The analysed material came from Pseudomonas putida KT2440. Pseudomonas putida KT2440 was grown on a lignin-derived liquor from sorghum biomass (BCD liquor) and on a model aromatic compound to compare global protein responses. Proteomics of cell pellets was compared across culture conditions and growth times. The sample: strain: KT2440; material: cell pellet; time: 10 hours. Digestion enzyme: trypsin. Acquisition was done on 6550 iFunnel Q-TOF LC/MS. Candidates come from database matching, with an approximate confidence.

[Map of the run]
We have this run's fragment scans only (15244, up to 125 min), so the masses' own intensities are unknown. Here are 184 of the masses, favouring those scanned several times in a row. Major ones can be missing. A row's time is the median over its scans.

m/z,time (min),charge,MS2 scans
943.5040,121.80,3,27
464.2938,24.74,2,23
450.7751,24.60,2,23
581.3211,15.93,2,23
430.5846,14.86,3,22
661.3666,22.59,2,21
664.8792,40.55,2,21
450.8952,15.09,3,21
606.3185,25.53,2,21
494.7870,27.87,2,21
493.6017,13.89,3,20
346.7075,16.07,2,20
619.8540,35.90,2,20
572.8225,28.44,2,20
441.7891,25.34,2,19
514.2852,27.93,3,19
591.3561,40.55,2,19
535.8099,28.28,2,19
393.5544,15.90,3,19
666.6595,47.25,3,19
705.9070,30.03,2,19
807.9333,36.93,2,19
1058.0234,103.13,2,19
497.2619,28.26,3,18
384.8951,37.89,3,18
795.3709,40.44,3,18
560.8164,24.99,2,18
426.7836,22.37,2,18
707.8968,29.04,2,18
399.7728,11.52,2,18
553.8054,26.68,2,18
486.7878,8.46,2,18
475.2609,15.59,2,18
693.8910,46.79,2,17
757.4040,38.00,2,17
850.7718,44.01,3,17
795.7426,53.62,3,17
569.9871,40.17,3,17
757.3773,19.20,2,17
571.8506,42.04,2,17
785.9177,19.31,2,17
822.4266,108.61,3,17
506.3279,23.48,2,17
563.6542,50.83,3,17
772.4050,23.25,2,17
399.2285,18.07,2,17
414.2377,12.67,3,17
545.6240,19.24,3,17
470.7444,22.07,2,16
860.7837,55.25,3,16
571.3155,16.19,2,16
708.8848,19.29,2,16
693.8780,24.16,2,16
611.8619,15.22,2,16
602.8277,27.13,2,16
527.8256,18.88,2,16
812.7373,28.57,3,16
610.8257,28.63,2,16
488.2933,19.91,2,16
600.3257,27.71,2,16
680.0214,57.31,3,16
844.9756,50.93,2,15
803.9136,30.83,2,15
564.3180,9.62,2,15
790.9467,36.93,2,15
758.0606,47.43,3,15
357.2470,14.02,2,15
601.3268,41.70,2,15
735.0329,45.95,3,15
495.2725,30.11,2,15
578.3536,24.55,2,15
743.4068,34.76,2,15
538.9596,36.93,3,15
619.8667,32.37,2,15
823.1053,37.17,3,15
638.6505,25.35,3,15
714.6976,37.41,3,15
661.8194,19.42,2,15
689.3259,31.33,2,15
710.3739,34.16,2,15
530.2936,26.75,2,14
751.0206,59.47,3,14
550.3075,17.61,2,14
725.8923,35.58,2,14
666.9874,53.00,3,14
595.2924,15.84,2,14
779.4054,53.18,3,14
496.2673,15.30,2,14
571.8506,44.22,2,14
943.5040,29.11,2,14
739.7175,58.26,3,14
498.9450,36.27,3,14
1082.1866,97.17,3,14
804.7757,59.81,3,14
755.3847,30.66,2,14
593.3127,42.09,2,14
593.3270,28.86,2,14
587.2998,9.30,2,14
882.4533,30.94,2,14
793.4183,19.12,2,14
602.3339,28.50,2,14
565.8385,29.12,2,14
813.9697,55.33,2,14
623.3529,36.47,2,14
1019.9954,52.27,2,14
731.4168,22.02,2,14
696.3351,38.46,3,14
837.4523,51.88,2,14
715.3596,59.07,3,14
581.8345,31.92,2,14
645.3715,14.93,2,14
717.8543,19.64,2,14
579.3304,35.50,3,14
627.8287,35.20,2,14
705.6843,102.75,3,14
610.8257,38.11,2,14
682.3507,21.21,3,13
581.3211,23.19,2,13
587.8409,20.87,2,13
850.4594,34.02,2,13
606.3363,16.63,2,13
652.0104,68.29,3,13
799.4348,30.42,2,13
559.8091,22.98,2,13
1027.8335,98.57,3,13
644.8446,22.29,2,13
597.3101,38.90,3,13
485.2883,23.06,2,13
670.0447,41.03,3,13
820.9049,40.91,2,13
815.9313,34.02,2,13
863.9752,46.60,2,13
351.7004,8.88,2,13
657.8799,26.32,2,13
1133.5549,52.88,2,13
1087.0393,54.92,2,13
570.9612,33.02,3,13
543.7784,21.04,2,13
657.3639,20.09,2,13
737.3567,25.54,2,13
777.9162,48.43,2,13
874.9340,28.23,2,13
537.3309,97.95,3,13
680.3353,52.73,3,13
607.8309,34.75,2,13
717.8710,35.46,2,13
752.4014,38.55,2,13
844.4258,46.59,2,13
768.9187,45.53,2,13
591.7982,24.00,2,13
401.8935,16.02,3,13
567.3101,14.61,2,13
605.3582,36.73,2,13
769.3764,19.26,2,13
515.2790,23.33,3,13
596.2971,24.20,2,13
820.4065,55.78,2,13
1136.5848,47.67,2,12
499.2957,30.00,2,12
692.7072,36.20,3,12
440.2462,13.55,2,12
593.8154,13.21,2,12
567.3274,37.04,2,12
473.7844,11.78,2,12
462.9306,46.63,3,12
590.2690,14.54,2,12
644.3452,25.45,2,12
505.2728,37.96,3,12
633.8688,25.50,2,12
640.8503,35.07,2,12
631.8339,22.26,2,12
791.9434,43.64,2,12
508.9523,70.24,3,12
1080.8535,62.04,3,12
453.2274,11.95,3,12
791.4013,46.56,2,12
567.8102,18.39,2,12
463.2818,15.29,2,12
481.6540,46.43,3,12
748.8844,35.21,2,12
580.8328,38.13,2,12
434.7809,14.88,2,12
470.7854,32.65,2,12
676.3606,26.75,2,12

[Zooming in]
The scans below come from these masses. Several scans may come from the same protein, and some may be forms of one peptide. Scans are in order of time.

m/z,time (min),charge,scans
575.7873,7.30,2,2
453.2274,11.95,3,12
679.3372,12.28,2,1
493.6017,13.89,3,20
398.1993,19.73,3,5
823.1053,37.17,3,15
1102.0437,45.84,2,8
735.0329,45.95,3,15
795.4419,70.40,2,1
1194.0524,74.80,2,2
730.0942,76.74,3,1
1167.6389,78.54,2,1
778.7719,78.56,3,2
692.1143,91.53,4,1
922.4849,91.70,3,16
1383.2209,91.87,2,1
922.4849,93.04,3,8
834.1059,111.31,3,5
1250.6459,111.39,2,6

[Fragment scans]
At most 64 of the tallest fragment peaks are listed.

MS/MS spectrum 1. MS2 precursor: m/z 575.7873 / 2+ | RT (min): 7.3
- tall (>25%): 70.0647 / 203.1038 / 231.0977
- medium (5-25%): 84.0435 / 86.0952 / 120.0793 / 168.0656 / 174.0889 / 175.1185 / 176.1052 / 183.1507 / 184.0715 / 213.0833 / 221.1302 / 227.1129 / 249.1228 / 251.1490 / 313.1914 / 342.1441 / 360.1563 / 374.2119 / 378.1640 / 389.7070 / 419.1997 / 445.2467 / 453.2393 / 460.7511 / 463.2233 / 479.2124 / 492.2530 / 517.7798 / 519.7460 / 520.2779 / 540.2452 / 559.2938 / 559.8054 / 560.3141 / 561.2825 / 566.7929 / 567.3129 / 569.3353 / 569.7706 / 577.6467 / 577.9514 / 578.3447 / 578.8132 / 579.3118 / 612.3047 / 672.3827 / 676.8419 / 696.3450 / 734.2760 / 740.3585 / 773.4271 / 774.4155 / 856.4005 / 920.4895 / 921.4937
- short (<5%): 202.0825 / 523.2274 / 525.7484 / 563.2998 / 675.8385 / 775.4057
Ranked matches:
1. TEFTLNAQAR (very likely)
Protein: Large ribosomal subunit protein bL25 (rplY, Q88PX7)
Peak identities:
231.0977 b2
203.1038 a2
773.4271 y7
460.7511 y8^2
921.4937 y8 13C
559.2938 y5
249.1228 internal FT
378.1640 b3
920.4895 y8
120.0793 immonium F
445.2467 y4
672.3827 y6
374.2119 y3
213.0833 b2-18
175.1185 y1
566.7929 p-18^2
86.0952 immonium L/I
479.2124 b4
84.0435 immonium E-18
360.1563 b3-18

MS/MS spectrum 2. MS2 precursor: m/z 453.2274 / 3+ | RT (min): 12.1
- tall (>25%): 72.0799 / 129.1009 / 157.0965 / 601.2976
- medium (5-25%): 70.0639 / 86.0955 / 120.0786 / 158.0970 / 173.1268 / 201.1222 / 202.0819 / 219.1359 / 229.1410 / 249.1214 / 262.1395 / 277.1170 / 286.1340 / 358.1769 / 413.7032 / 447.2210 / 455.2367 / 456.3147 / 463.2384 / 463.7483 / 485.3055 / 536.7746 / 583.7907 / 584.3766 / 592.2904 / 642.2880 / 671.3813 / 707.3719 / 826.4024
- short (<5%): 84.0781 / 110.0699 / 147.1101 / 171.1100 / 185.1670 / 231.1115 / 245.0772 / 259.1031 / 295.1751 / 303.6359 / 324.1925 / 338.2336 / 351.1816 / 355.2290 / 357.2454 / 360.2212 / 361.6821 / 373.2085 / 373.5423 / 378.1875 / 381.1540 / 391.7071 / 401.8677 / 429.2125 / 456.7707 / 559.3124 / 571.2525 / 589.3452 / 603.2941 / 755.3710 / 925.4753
Ranked matches:
1. GVEFVALAHGDDK (near certain)
Protein: Large ribosomal subunit protein bL25 (rplY, Q88PX7)
Peak identities:
129.1009 a2
601.2976 y11^2
157.0965 b2
72.0799 immonium V
592.2904 y11-18^2
86.0955 immonium L/I
536.7746 y10^2
413.7032 y8^2
262.1395 y2
463.2384 y9^2
642.2880 y6
826.4024 y8
277.1170 y5-18^2
120.0786 immonium F
447.2210 p-18^3
378.1875 y7^2
571.2525 y5
110.0699 immonium H
755.3710 y7
147.1101 y1
381.1540 internal AHGD
925.4753 y9

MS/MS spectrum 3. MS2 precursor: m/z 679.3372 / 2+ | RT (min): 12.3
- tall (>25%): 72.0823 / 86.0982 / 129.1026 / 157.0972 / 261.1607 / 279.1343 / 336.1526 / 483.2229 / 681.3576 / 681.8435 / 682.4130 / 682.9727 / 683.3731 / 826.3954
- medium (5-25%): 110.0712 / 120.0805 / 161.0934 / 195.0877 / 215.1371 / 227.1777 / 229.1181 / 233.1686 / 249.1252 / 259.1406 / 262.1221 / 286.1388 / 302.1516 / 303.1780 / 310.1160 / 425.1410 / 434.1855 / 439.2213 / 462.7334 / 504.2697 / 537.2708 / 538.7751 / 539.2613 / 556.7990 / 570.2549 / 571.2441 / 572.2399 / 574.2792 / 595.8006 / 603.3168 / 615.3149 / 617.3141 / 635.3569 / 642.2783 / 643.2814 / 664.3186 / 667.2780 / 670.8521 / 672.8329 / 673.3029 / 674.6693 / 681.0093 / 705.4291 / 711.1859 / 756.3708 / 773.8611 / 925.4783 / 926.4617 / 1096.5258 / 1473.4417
Same neutral mass as scan 2, in a different charge state and at about the same time. Recurring here: that scan's b2, y5, y6, y8 and y9.
Ranked matches:
1. GVEFVALAHGDDK (near certain)
Protein: Large ribosomal subunit protein bL25 (rplY, Q88PX7)
Peak identities:
86.0982 immonium L/I
72.0823 immonium V
129.1026 a2
157.0972 b2
826.3954 y8
286.1388 b3
120.0805 immonium F
110.0712 immonium H
1096.5258 b11
571.2441 y5
642.2783 y6
425.1410 internal HGDD
925.4783 y9
603.3168 b6
434.1855 y4

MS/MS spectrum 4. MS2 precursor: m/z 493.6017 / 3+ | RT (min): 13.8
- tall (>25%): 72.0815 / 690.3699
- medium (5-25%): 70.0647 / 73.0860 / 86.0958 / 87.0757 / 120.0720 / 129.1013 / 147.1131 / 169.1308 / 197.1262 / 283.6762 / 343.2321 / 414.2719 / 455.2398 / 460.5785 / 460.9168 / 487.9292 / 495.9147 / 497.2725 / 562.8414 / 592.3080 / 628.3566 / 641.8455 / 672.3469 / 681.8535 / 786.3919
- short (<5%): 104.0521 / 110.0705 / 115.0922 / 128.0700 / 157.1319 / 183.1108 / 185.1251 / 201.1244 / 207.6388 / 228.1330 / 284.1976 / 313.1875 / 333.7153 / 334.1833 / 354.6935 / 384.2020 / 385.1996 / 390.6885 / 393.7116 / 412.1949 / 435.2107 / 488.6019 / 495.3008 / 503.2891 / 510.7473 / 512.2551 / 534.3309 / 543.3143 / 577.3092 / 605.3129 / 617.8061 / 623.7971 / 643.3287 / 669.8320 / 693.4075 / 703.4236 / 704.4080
Ranked matches:
1. VPVHFINEEAPVK (near certain)
Protein: Large ribosomal subunit protein bL25 (rplY, Q88PX7)
Peak identities:
72.0815 immonium V
690.3699 y12^2
70.0647 immonium P
86.0958 immonium L/I
460.5785 y12^3
169.1308 a2
414.2719 y4
641.8455 y11^2
487.9292 p-17^3
672.3469 y6
681.8535 y12-17^2
147.1131 y1
197.1262 b2
786.3919 y7
73.0860 immonium V 13C
129.1013 y1-18
343.2321 y3
592.3080 y10^2
543.3143 y5
110.0705 immonium H
228.1330 internal IN
384.2020 internal VHF
693.4075 b6
207.6388 y4^2

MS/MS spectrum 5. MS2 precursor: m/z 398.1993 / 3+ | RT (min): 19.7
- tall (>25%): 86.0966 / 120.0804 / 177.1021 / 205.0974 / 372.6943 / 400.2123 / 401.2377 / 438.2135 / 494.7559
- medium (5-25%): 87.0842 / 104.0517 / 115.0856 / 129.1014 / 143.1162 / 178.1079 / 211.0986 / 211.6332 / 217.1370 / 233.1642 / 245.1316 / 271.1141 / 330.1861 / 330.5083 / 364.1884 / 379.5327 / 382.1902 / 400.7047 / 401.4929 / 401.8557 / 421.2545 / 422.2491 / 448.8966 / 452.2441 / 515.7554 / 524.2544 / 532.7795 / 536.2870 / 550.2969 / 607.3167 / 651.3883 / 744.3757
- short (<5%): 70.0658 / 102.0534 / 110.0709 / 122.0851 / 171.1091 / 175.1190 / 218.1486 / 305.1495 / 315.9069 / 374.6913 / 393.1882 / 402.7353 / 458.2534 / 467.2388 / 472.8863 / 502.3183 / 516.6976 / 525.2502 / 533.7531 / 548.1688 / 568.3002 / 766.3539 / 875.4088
Ranked matches:
1. GFIMHADFVR (near certain)
Protein: Large ribosomal subunit protein bL25 (rplY, Q88PX7)
Peak identities:
177.1021 a2
86.0966 immonium L/I
494.7559 y8^2
120.0804 immonium F
438.2135 y7^2
372.6943 y6^2
205.0974 b2
607.3167 y5
217.1370 internal IM-28
744.3757 y6
382.1902 internal IMH
245.1316 internal IM
421.2545 y3
536.2870 y4
104.0517 immonium M
110.0709 immonium H
175.1190 y1
568.3002 y9^2
875.4088 y7

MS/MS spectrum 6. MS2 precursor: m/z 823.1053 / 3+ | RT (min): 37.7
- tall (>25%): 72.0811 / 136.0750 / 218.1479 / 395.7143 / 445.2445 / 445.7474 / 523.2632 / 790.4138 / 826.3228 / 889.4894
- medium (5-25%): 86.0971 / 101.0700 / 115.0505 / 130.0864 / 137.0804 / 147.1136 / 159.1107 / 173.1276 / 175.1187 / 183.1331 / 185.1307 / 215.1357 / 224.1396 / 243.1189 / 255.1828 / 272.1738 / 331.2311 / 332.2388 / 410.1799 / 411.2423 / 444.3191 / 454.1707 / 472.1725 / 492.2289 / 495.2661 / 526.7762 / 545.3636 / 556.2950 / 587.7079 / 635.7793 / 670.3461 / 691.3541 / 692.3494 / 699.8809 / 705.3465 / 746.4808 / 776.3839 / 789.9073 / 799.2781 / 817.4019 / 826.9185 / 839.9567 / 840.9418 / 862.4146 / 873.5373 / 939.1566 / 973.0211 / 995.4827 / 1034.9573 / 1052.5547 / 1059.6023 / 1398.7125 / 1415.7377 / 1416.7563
Ranked matches:
1. HSANIPAVVYGGNQDAQSLTILAK (very likely)
Protein: Large ribosomal subunit protein bL25 (rplY, Q88PX7)
Peak identities:
72.0811 immonium V
790.4138 b8
218.1479 y2
523.2632 b5
136.0750 immonium Y
395.7143 b8^2
889.4894 b9
445.7474 b9^2 13C
445.2445 b9^2
86.0971 immonium L/I
545.3636 y5
1059.6023 y10
1052.5547 b10
973.0211 y19^2
130.0864 y1-17
526.7762 b10^2
691.3541 b7
873.5373 y8
410.1799 b4
444.3191 y4
331.2311 y3
147.1136 y1
101.0700 immonium Q
1398.7125 y14-17
789.9073 y15^2
495.2661 a5
115.0505 internal GG
1415.7377 y14

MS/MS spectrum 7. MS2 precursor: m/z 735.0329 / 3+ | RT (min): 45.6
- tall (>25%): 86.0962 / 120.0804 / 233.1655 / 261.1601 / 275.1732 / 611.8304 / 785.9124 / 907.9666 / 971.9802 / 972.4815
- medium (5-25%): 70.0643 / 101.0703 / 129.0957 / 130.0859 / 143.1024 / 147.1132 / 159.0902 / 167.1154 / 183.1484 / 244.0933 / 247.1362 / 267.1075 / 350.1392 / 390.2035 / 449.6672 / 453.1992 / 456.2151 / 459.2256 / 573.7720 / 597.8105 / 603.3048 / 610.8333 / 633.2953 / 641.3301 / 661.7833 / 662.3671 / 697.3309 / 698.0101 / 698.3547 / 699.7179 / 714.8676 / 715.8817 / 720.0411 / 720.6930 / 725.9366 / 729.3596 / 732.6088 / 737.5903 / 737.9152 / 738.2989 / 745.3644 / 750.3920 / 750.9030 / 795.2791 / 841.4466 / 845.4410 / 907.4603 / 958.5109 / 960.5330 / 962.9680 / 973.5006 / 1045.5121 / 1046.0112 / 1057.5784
Ranked matches:
1. LFENEAAFSHVLELNVDGAK (toss-up)
2. LFENEAAFSHVIELNVDGAK (toss-up)
Protein: Large ribosomal subunit protein bL25 (rplY, Q88PX7)
Peak identities, taking the likeliest candidate:
233.1655 a2
261.1601 b2
86.0962 immonium L/I
120.0804 immonium F
972.4815 y18^2 13C
971.9802 y18^2
785.9124 y15^2
275.1732 y3
962.9680 y18-18^2
958.5109 y9
147.1132 y1
390.2035 b3
750.3920 y14^2
729.3596 p-17^3
907.4603 b16^2
603.3048 y6
1057.5784 y10
244.0933 internal EN
130.0859 y1-17
714.8676 y13^2
633.2953 b5
841.4466 y16-18^2
573.7720 b10^2
845.4410 y8
1045.5121 y19^2

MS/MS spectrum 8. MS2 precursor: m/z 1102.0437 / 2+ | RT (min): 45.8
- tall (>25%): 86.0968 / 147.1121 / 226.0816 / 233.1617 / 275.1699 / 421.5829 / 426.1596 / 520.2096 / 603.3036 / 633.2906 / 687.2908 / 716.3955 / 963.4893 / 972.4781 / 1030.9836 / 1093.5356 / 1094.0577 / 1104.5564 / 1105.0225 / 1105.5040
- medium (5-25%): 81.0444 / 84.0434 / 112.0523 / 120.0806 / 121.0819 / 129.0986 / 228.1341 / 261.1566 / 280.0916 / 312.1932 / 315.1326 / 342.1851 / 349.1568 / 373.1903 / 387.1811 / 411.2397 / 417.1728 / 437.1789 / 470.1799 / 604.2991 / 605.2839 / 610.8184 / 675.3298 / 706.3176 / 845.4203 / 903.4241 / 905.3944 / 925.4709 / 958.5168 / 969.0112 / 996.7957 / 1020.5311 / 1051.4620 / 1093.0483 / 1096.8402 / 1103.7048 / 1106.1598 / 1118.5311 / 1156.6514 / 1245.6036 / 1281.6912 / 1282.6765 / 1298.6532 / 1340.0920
Ranked matches:
1. LFENEAAFSHVLELNVDGAK (toss-up)
2. LFENEAAFSHVIELNVDGAK (toss-up)
Protein: Large ribosomal subunit protein bL25 (rplY, Q88PX7)
Peak identities, taking the likeliest candidate:
275.1699 y3
1093.5356 p-17^2
716.3955 y7
603.3036 y6
633.2906 b5
687.2908 b6-17
86.0968 immonium L/I
147.1121 y1
233.1617 a2
84.0434 immonium E-18
261.1566 b2
1093.0483 p-18^2
120.0806 immonium F
1281.6912 y12
958.5168 y9
1245.6036 b11
905.3944 b8-17
845.4203 y8

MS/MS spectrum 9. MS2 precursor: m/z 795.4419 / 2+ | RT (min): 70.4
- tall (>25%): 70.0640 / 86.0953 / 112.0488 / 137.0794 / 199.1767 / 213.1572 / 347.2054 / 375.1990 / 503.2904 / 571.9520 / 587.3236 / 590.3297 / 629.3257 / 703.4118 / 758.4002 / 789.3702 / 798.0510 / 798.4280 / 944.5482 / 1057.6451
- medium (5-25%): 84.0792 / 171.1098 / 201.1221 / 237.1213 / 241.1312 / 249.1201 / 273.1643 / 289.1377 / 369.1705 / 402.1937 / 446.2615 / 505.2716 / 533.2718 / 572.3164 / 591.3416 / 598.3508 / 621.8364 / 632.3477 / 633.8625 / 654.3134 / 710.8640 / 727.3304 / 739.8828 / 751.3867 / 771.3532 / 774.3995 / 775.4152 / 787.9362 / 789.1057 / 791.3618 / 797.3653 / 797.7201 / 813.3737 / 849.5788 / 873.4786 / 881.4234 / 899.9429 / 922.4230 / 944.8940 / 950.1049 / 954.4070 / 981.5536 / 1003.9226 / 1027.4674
Ranked matches:
1. SALNFLQLLSGVATR (very likely)
Protein: Probable nicotinate-nucleotide pyrophosphorylase [carboxylating] (nadC, Q88PR1)
Peak identities:
86.0953 immonium L/I
703.4118 y7
944.5482 y9
590.3297 y6
347.2054 y3
503.2904 y5
629.3257 b6-17
1057.6451 y10
774.3995 b7
369.1705 b4-17
533.2718 b5
572.3164 y6-18

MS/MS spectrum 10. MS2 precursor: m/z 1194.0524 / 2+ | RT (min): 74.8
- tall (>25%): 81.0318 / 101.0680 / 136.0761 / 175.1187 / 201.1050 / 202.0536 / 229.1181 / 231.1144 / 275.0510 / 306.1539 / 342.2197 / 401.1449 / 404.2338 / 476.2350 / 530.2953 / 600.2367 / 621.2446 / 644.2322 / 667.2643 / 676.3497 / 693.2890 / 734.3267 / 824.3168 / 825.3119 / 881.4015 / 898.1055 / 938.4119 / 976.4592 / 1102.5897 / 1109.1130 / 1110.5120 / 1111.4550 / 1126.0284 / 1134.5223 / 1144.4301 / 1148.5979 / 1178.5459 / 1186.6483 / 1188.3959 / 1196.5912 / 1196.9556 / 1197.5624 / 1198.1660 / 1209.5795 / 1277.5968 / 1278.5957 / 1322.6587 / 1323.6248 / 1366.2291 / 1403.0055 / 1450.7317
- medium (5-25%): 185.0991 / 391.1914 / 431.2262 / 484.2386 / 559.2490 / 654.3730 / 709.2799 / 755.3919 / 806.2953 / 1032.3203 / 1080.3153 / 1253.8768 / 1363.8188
Ranked matches:
1. EVMEDGYLQLVQTFLDDSER (near certain)
Protein: HPt domain-containing protein (PP_4362, Q88EU1)
Peak identities:
1110.5120 y9
1450.7317 y12
229.1181 b2
881.4015 y7
621.2446 y5
1209.5795 y10
1278.5957 b11 13C
734.3267 y6
1322.6587 y11
175.1187 y1
1178.5459 b10
1277.5968 b11
136.0761 immonium Y
824.3168 b7
806.2953 b7-18
391.1914 y3

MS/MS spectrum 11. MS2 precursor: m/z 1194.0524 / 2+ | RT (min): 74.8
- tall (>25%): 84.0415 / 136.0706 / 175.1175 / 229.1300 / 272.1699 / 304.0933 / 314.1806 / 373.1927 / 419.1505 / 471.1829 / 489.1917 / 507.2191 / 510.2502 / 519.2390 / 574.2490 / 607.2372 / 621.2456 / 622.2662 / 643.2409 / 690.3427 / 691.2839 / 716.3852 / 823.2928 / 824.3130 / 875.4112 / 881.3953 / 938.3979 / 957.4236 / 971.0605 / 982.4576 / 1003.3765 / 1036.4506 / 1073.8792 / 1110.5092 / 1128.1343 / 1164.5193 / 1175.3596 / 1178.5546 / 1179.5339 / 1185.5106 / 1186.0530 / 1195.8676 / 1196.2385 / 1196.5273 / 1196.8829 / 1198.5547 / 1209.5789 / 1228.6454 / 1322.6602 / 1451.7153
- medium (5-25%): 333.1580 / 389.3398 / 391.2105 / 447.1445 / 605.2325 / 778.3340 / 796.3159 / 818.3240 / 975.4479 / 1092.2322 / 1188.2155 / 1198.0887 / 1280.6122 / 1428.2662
Same precursor as scan 10 and at about the same time. The peaks in common include scan 10's b7, b10, y1, y5, y7, y9, y10 and y11.
Ranked matches:
1. EVMEDGYLQLVQTFLDDSER (very likely)
Protein: HPt domain-containing protein (PP_4362, Q88EU1)
Peak identities:
982.4576 y8
1322.6602 y11
1110.5092 y9
881.3953 y7
1209.5789 y10
1178.5546 b10
471.1829 b4-18
824.3130 b7
175.1175 y1
621.2456 y5
489.1917 b4
643.2409 b6-18
796.3159 a7

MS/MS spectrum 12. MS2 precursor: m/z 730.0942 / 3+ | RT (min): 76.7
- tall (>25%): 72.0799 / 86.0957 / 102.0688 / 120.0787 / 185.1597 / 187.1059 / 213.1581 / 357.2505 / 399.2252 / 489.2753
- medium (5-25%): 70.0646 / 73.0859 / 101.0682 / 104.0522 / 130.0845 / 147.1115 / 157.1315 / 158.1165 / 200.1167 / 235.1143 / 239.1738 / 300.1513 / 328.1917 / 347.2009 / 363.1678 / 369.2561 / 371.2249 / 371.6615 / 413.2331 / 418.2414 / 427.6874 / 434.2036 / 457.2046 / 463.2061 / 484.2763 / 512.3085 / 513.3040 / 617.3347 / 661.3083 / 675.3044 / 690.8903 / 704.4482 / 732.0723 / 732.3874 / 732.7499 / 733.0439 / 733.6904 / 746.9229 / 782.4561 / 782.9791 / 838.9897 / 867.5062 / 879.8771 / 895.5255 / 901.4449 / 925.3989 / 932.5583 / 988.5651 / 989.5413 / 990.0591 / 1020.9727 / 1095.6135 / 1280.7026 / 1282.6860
Ranked matches:
1. VIDALIALVNAEVYPHIPLK (near certain)
Protein: Histidine ammonia-lyase (hutH, Q88CZ7)
Peak identities:
72.0799 immonium V
86.0957 immonium L/I
213.1581 b2
357.2505 y3
399.2252 b4
988.5651 y18^2
867.5062 y7
838.9897 y15^2
746.9229 y13^2
328.1917 b3
782.4561 y14^2
895.5255 y16^2
1280.7026 y11
70.0646 immonium P
147.1115 y1
704.4482 y6
512.3085 b5
130.0845 y1-17
1095.6135 y9

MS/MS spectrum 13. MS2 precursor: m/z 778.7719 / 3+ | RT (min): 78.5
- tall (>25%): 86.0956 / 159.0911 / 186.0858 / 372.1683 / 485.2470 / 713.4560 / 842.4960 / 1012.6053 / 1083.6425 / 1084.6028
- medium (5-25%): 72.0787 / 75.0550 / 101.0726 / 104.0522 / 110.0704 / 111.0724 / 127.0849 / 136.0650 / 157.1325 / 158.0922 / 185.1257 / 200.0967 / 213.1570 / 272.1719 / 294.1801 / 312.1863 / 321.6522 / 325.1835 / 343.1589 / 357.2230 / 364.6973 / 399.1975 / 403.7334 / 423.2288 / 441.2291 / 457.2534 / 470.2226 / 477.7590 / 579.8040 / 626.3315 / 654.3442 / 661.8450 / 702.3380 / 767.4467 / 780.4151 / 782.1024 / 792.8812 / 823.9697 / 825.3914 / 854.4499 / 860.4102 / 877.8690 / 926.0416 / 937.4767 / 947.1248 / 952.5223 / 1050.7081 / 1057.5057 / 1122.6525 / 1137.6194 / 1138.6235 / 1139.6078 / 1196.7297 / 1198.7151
Ranked matches:
1. GQWLPATEALAIAGLEPLTLAAK (very likely)
Protein: Histidine ammonia-lyase (hutH, Q88CZ7)
Peak identities:
86.0956 immonium L/I
186.0858 b2
713.4560 y7
159.0911 immonium W
1012.6053 y10
372.1683 b3
485.2470 b4
1083.6425 y11
842.4960 y8
457.2534 a4
1196.7297 y12
101.0726 immonium Q
470.2226 internal PATEA
158.0922 a2

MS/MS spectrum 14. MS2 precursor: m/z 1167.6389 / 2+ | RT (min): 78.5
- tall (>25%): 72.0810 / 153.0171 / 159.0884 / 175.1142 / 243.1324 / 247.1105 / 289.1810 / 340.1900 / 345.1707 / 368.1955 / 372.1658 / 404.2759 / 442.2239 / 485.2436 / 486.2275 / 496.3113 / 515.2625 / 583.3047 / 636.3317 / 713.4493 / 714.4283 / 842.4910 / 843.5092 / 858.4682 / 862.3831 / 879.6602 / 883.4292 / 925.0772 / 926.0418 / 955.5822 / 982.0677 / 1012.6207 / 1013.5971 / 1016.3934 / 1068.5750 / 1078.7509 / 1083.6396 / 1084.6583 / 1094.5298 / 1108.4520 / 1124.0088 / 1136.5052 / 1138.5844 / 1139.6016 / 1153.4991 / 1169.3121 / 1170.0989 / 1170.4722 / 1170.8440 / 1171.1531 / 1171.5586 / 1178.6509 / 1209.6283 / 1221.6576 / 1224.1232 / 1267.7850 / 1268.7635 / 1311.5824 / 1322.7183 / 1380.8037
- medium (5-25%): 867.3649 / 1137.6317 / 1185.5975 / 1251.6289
Same neutral mass as scan 13, at another charge and at about the same time. Shared peaks include scan 13's b3, b4, y7, y8, y10 and y11.
Ranked matches:
1. GQWLPATEALAIAGLEPLTLAAK (very likely)
Protein: Histidine ammonia-lyase (hutH, Q88CZ7)
Peak identities:
372.1658 b3
583.3047 internal PATEAL
485.2436 b4
713.4493 y7
1083.6396 y11
1267.7850 y13
1322.7183 b13
842.4910 y8
496.3113 internal PLTLA
1012.6207 y10
955.5822 y9
1138.5844 b11
883.4292 b8
982.0677 y20^2

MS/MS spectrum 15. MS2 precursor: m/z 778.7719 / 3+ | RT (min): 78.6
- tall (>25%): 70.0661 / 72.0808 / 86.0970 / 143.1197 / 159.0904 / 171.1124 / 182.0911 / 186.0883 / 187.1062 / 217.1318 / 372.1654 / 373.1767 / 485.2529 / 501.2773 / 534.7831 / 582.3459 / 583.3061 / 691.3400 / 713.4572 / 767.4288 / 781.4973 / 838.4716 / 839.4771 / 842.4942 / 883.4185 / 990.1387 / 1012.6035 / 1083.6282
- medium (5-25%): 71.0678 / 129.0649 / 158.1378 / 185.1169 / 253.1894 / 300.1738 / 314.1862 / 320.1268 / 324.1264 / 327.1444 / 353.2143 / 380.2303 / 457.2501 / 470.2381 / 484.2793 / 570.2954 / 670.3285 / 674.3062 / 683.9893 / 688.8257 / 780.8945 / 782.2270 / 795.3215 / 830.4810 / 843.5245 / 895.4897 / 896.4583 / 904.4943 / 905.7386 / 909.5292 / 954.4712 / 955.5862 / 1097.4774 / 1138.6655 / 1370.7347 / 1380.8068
Same precursor as scan 13 and at about the same time. Recurring here: scan 13's b2, b3, b4, y7, y8, y10 and y11.
Ranked matches:
1. GQWLPATEALAIAGLEPLTLAAK (very likely)
Protein: Histidine ammonia-lyase (hutH, Q88CZ7)
Peak identities:
159.0904 immonium W
186.0883 b2
86.0970 immonium L/I
1012.6035 y10
372.1654 b3
713.4572 y7
583.3061 internal PATEAL
842.4942 y8
1083.6282 y11
485.2529 b4
70.0661 immonium P
883.4185 b8
955.5862 y9
954.4712 b9

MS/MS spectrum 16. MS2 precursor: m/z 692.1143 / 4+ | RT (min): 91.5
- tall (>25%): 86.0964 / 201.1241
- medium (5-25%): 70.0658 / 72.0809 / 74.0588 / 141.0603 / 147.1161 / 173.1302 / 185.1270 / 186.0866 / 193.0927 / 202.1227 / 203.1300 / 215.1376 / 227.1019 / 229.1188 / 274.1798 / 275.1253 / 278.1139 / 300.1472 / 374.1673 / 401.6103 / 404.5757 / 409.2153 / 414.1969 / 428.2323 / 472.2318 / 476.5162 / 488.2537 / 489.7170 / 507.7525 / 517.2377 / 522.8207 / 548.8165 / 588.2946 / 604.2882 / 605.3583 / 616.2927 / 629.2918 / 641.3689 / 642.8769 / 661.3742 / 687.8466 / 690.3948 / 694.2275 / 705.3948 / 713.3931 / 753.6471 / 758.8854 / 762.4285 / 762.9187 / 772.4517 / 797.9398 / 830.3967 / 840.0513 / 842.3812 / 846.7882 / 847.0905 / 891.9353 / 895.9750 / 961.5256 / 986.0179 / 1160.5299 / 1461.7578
Ranked matches:
1. DLPEFIEVDLANAEIGTIIHLSDLK (very likely)
Protein: Large ribosomal subunit protein bL25 (rplY, Q88PX7)
Peak identities:
86.0964 immonium L/I
201.1241 a2
374.1673 internal PEF
797.9398 y15^2
72.0809 immonium V
605.3583 y11^2
705.3948 y13^2
762.4285 y14^2
961.5256 y18^2
74.0588 y1^2
548.8165 y10^2
616.2927 internal PEFIE
661.3742 y12-17^2
641.3689 y18^3
687.8466 p-17^4
70.0658 immonium P
229.1188 b2
414.1969 internal DLAN

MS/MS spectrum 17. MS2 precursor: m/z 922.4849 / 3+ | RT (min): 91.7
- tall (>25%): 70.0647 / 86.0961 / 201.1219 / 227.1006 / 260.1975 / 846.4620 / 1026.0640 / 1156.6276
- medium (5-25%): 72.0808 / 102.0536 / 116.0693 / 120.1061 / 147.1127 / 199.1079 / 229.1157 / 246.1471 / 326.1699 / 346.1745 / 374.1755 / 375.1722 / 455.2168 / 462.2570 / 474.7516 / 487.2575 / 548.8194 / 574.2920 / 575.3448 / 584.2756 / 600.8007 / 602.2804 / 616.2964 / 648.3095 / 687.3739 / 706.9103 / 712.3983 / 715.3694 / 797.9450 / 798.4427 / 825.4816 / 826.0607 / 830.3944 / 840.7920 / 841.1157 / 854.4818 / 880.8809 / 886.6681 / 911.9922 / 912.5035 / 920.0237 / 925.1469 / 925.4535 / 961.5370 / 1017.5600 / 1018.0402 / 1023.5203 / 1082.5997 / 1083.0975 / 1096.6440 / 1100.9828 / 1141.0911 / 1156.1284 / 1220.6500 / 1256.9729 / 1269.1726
Same neutral mass as scan 16, in a different charge state and at about the same time. The peaks in common include that scan's b2, y10^2, y15^2 and y18^2.
Ranked matches:
1. DLPEFIEVDLANAEIGTIIHLSDLK (near certain)
Protein: Large ribosomal subunit protein bL25 (rplY, Q88PX7)
Peak identities:
201.1219 a2
86.0961 immonium L/I
260.1975 y2
1026.0640 y19^2
227.1006 internal PE
1156.6276 y21^2 13C
70.0647 immonium P
229.1157 b2
1083.0975 y20^2 13C
602.2804 b5
1156.1284 y21^2
455.2168 b4
147.1127 y1
961.5370 y18^2
616.2964 internal PEFIE
1269.1726 y23^2
712.3983 y6
715.3694 b6
1096.6440 y10
199.1079 internal PE-28
487.2575 internal LPEF
1082.5997 y20^2
1017.5600 y19-17^2
1220.6500 y22^2
72.0808 immonium V
575.3448 y5
911.9922 y17^2
102.0536 immonium E
825.4816 y7
548.8194 y10^2
462.2570 y4
854.4818 y16^2
925.4535 b8-18
584.2756 b5-18
326.1699 b3
687.3739 a6
797.9450 y15^2

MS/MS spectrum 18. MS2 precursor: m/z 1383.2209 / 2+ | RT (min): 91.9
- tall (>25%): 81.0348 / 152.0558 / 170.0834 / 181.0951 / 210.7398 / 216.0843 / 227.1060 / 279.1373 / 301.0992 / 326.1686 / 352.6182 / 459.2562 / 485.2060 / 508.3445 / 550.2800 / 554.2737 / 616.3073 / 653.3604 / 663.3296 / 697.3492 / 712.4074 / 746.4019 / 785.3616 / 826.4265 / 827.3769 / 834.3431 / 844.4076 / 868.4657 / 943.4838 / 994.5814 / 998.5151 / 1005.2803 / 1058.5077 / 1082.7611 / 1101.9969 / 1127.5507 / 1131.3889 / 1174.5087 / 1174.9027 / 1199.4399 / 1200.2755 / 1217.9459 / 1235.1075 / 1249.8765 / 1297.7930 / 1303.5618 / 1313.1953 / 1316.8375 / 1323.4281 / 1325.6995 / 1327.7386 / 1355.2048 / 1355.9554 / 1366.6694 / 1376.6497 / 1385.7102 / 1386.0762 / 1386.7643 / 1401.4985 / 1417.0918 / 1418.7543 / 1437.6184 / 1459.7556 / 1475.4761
Ranked matches:
1. DLPEFIEVDLANAEIGTIIHLSDLK (toss-up)
Protein: Large ribosomal subunit protein bL25 (rplY, Q88PX7), if the peptide is right
Peak identities:
712.4074 y6
1058.5077 b9
844.4076 b7
943.4838 b8
1325.6995 y24^2
326.1686 b3
697.3492 b6-18

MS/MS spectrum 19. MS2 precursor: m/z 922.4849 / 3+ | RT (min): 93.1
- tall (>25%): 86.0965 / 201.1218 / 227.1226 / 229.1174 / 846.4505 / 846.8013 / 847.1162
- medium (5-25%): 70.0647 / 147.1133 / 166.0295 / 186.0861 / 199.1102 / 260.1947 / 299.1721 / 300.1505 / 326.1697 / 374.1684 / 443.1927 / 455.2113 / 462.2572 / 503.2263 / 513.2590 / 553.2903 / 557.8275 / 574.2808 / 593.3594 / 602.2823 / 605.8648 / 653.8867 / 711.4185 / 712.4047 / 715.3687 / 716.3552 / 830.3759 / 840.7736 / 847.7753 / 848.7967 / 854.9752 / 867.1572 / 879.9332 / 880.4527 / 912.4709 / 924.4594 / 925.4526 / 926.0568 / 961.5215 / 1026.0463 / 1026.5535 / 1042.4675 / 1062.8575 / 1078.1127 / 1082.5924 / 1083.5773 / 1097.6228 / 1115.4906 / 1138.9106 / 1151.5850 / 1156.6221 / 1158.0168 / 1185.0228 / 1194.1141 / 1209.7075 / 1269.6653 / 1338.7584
Same precursor as scan 17. Recurring here: that scan's b6, y1, y2, y4, y6, y18^2, y19^2 and y20^2.
Ranked matches:
1. DLPEFIEVDLANAEIGTIIHLSDLK (near certain)
Protein: Large ribosomal subunit protein bL25 (rplY, Q88PX7)
Peak identities:
846.4505 y23^3
86.0965 immonium L/I
201.1218 a2
229.1174 b2
1026.5535 y19^2 13C
374.1684 internal PEF
1082.5924 y20^2
260.1947 y2
961.5215 y18^2
147.1133 y1
70.0647 immonium P
602.2823 b5
326.1697 b3
1026.0463 y19^2
1209.7075 y11
715.3687 b6
925.4526 b8-18
574.2808 a5
712.4047 y6
462.2572 y4
455.2113 b4
299.1721 internal LAN
1338.7584 y12

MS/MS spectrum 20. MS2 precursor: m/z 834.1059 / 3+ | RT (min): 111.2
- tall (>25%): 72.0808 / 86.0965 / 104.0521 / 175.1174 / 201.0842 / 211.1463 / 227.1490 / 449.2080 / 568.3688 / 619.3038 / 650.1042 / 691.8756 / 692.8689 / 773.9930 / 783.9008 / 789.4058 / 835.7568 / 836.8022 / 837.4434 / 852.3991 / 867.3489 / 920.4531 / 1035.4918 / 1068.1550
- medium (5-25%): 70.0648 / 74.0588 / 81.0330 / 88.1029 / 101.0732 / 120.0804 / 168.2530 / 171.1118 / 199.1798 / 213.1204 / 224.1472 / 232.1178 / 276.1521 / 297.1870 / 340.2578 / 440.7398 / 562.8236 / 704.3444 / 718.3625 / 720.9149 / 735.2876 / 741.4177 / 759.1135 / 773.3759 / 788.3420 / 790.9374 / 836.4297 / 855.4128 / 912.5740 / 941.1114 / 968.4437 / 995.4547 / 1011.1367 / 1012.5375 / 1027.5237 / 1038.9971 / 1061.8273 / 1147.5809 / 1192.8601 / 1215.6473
Ranked matches:
1. LILDLLDAGSLEEVVMAVEDSLR (toss-up)
2. LILDLLDADSLEAVVMAVEDSLR (long shot)
Protein: DUF484 family protein (PP_5229, Q88CF2), if the peptide is right
Peak identities, taking the likeliest candidate:
72.0808 immonium V
86.0965 immonium L/I
619.3038 y5
789.4058 y7
920.4531 y8
104.0521 immonium M
175.1174 y1
568.3688 b5
718.3625 y6
340.2578 b3
199.1798 a2

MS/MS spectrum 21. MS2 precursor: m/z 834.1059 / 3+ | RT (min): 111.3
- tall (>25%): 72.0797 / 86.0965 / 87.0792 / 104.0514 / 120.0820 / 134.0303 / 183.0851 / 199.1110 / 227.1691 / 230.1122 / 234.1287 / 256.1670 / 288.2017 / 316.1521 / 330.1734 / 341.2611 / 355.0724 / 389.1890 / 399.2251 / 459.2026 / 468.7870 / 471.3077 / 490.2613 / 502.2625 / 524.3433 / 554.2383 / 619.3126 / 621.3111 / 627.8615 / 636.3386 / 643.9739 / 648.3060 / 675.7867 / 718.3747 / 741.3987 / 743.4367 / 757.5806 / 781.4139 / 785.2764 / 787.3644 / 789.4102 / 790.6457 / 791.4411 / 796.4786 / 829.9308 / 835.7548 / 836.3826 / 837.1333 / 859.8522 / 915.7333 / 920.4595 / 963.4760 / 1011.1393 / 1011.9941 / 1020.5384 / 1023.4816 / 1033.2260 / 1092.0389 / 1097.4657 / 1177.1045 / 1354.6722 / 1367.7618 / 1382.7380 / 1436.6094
Ranked matches:
1. LILDLLDADSLEAVVMAVEDSLR (very likely)
Peak identities:
72.0797 immonium V
86.0965 immonium L/I
619.3126 y5
920.4595 y8
718.3747 y6
1382.7380 b13
789.4102 y7
490.2613 y4
316.1521 internal DSL
399.2251 internal EAVV
796.4786 b7
288.2017 y2
104.0514 immonium M

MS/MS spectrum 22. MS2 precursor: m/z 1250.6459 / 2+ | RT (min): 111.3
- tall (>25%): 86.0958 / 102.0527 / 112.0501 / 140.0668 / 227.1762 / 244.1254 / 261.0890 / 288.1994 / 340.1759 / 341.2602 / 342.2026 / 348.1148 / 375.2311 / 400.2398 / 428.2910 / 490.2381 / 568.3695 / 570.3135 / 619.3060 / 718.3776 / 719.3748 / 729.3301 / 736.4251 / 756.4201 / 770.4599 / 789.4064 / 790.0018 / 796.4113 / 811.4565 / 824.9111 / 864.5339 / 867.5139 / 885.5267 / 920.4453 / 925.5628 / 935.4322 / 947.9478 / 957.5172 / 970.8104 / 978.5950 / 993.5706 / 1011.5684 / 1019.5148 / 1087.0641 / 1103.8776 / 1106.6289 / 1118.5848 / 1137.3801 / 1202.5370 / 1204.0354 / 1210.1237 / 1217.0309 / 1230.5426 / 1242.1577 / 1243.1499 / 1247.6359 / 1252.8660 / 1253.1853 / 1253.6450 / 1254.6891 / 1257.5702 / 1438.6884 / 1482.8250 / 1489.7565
Ranked matches:
1. LILDLLDAGSLEEVVMAVEDSLR (very likely)
Protein: DUF484 family protein (PP_5229, Q88CF2)
Peak identities:
342.2026 internal ILD
920.4453 y8
375.2311 y3
619.3060 y5
1011.5684 b10
568.3695 b5
1106.6289 b11-18
789.4064 y7
1019.5148 y9
718.3776 y6
1247.6359 y11
1118.5848 y10
227.1762 b2
1242.1577 p-17^2
86.0958 immonium L/I
867.5139 b8
288.1994 y2
993.5706 b10-18
1489.7565 y13

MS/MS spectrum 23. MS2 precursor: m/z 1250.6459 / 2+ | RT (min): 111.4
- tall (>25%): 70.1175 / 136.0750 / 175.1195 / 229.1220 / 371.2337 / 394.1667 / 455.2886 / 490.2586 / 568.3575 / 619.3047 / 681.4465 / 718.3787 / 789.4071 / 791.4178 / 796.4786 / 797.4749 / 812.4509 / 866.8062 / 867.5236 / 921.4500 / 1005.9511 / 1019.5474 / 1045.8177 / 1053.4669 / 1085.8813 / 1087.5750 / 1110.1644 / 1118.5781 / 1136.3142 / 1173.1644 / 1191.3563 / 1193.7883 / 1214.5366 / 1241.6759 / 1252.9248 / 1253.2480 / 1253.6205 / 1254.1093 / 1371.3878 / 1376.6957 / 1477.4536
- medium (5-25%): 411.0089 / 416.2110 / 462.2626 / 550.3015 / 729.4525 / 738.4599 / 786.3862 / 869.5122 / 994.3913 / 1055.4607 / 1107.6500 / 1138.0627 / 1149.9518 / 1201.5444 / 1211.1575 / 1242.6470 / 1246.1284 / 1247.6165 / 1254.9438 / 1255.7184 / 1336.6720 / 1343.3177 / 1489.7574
The same precursor as scan 22 and at about the same time. Shared peaks include that scan's b8, y5, y6, y7, y10, y11 and y13.
Ranked matches:
1. LILDLLDAGSLEEVVMAVEDSLR (very likely)
Protein: DUF484 family protein (PP_5229, Q88CF2)
Peak identities:
619.3047 y5
789.4071 y7
867.5236 b8
1376.6957 y12
681.4465 b6
718.3787 y6
455.2886 b4
490.2586 y4
1118.5781 y10
1241.6759 p-18^2
175.1195 y1
796.4786 b7
1247.6165 y11
1489.7574 y13

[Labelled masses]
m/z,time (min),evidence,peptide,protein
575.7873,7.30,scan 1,TEFTLNAQAR,rplY
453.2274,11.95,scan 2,GVEFVALAHGDDK,rplY
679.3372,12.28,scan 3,GVEFVALAHGDDK,rplY
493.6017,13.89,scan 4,VPVHFINEEAPVK,rplY
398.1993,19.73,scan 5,GFIMHADFVR,rplY
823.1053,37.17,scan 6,HSANIPAVVYGGNQDAQSLTILAK,rplY
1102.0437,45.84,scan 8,LFENEAAFSHVLELNVDGAK (I or L uncertain),rplY
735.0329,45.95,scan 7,LFENEAAFSHVLELNVDGAK (I or L uncertain),rplY
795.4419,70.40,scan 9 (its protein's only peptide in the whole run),SALNFLQLLSGVATR,nadC (rests on one peptide)
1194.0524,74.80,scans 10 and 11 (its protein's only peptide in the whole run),EVMEDGYLQLVQTFLDDSER,HPt domain-containing protein (Q88EU1) (rests on one peptide)
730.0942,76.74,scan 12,VIDALIALVNAEVYPHIPLK,hutH
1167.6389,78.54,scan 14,GQWLPATEALAIAGLEPLTLAAK,hutH
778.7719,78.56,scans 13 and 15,GQWLPATEALAIAGLEPLTLAAK,hutH
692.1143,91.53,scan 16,DLPEFIEVDLANAEIGTIIHLSDLK,rplY
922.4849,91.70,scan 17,DLPEFIEVDLANAEIGTIIHLSDLK,rplY
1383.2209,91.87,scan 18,DLPEFIEVDLANAEIGTIIHLSDLK (only a guess),"rplY, if the peptide is right"
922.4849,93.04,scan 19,DLPEFIEVDLANAEIGTIIHLSDLK,rplY
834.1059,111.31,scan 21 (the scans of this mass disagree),LILDLLDADSLEAVVMAVEDSLR,-
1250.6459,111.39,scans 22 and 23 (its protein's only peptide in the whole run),LILDLLDAGSLEEVVMAVEDSLR,DUF484 family protein (Q88CF2) (rests on one peptide)

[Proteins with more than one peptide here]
- Scans 1, 2, 3, 4, 5, 6, 7, 8, 16, 17 and 19: 7 peptides of Large ribosomal subunit protein bL25 (rplY, Q88PX7). These scans cover residues 2-11, 24-47, 52-71, 86-95, 106-118, 138-162 and 166-178 of its 197 residues. Scan 18 may belong here too.
- Scans 12, 13, 14 and 15: 2 peptides of Histidine ammonia-lyase (hutH, Q88CZ7). These scans cover residues 119-138 and 167-189 of its 510 residues.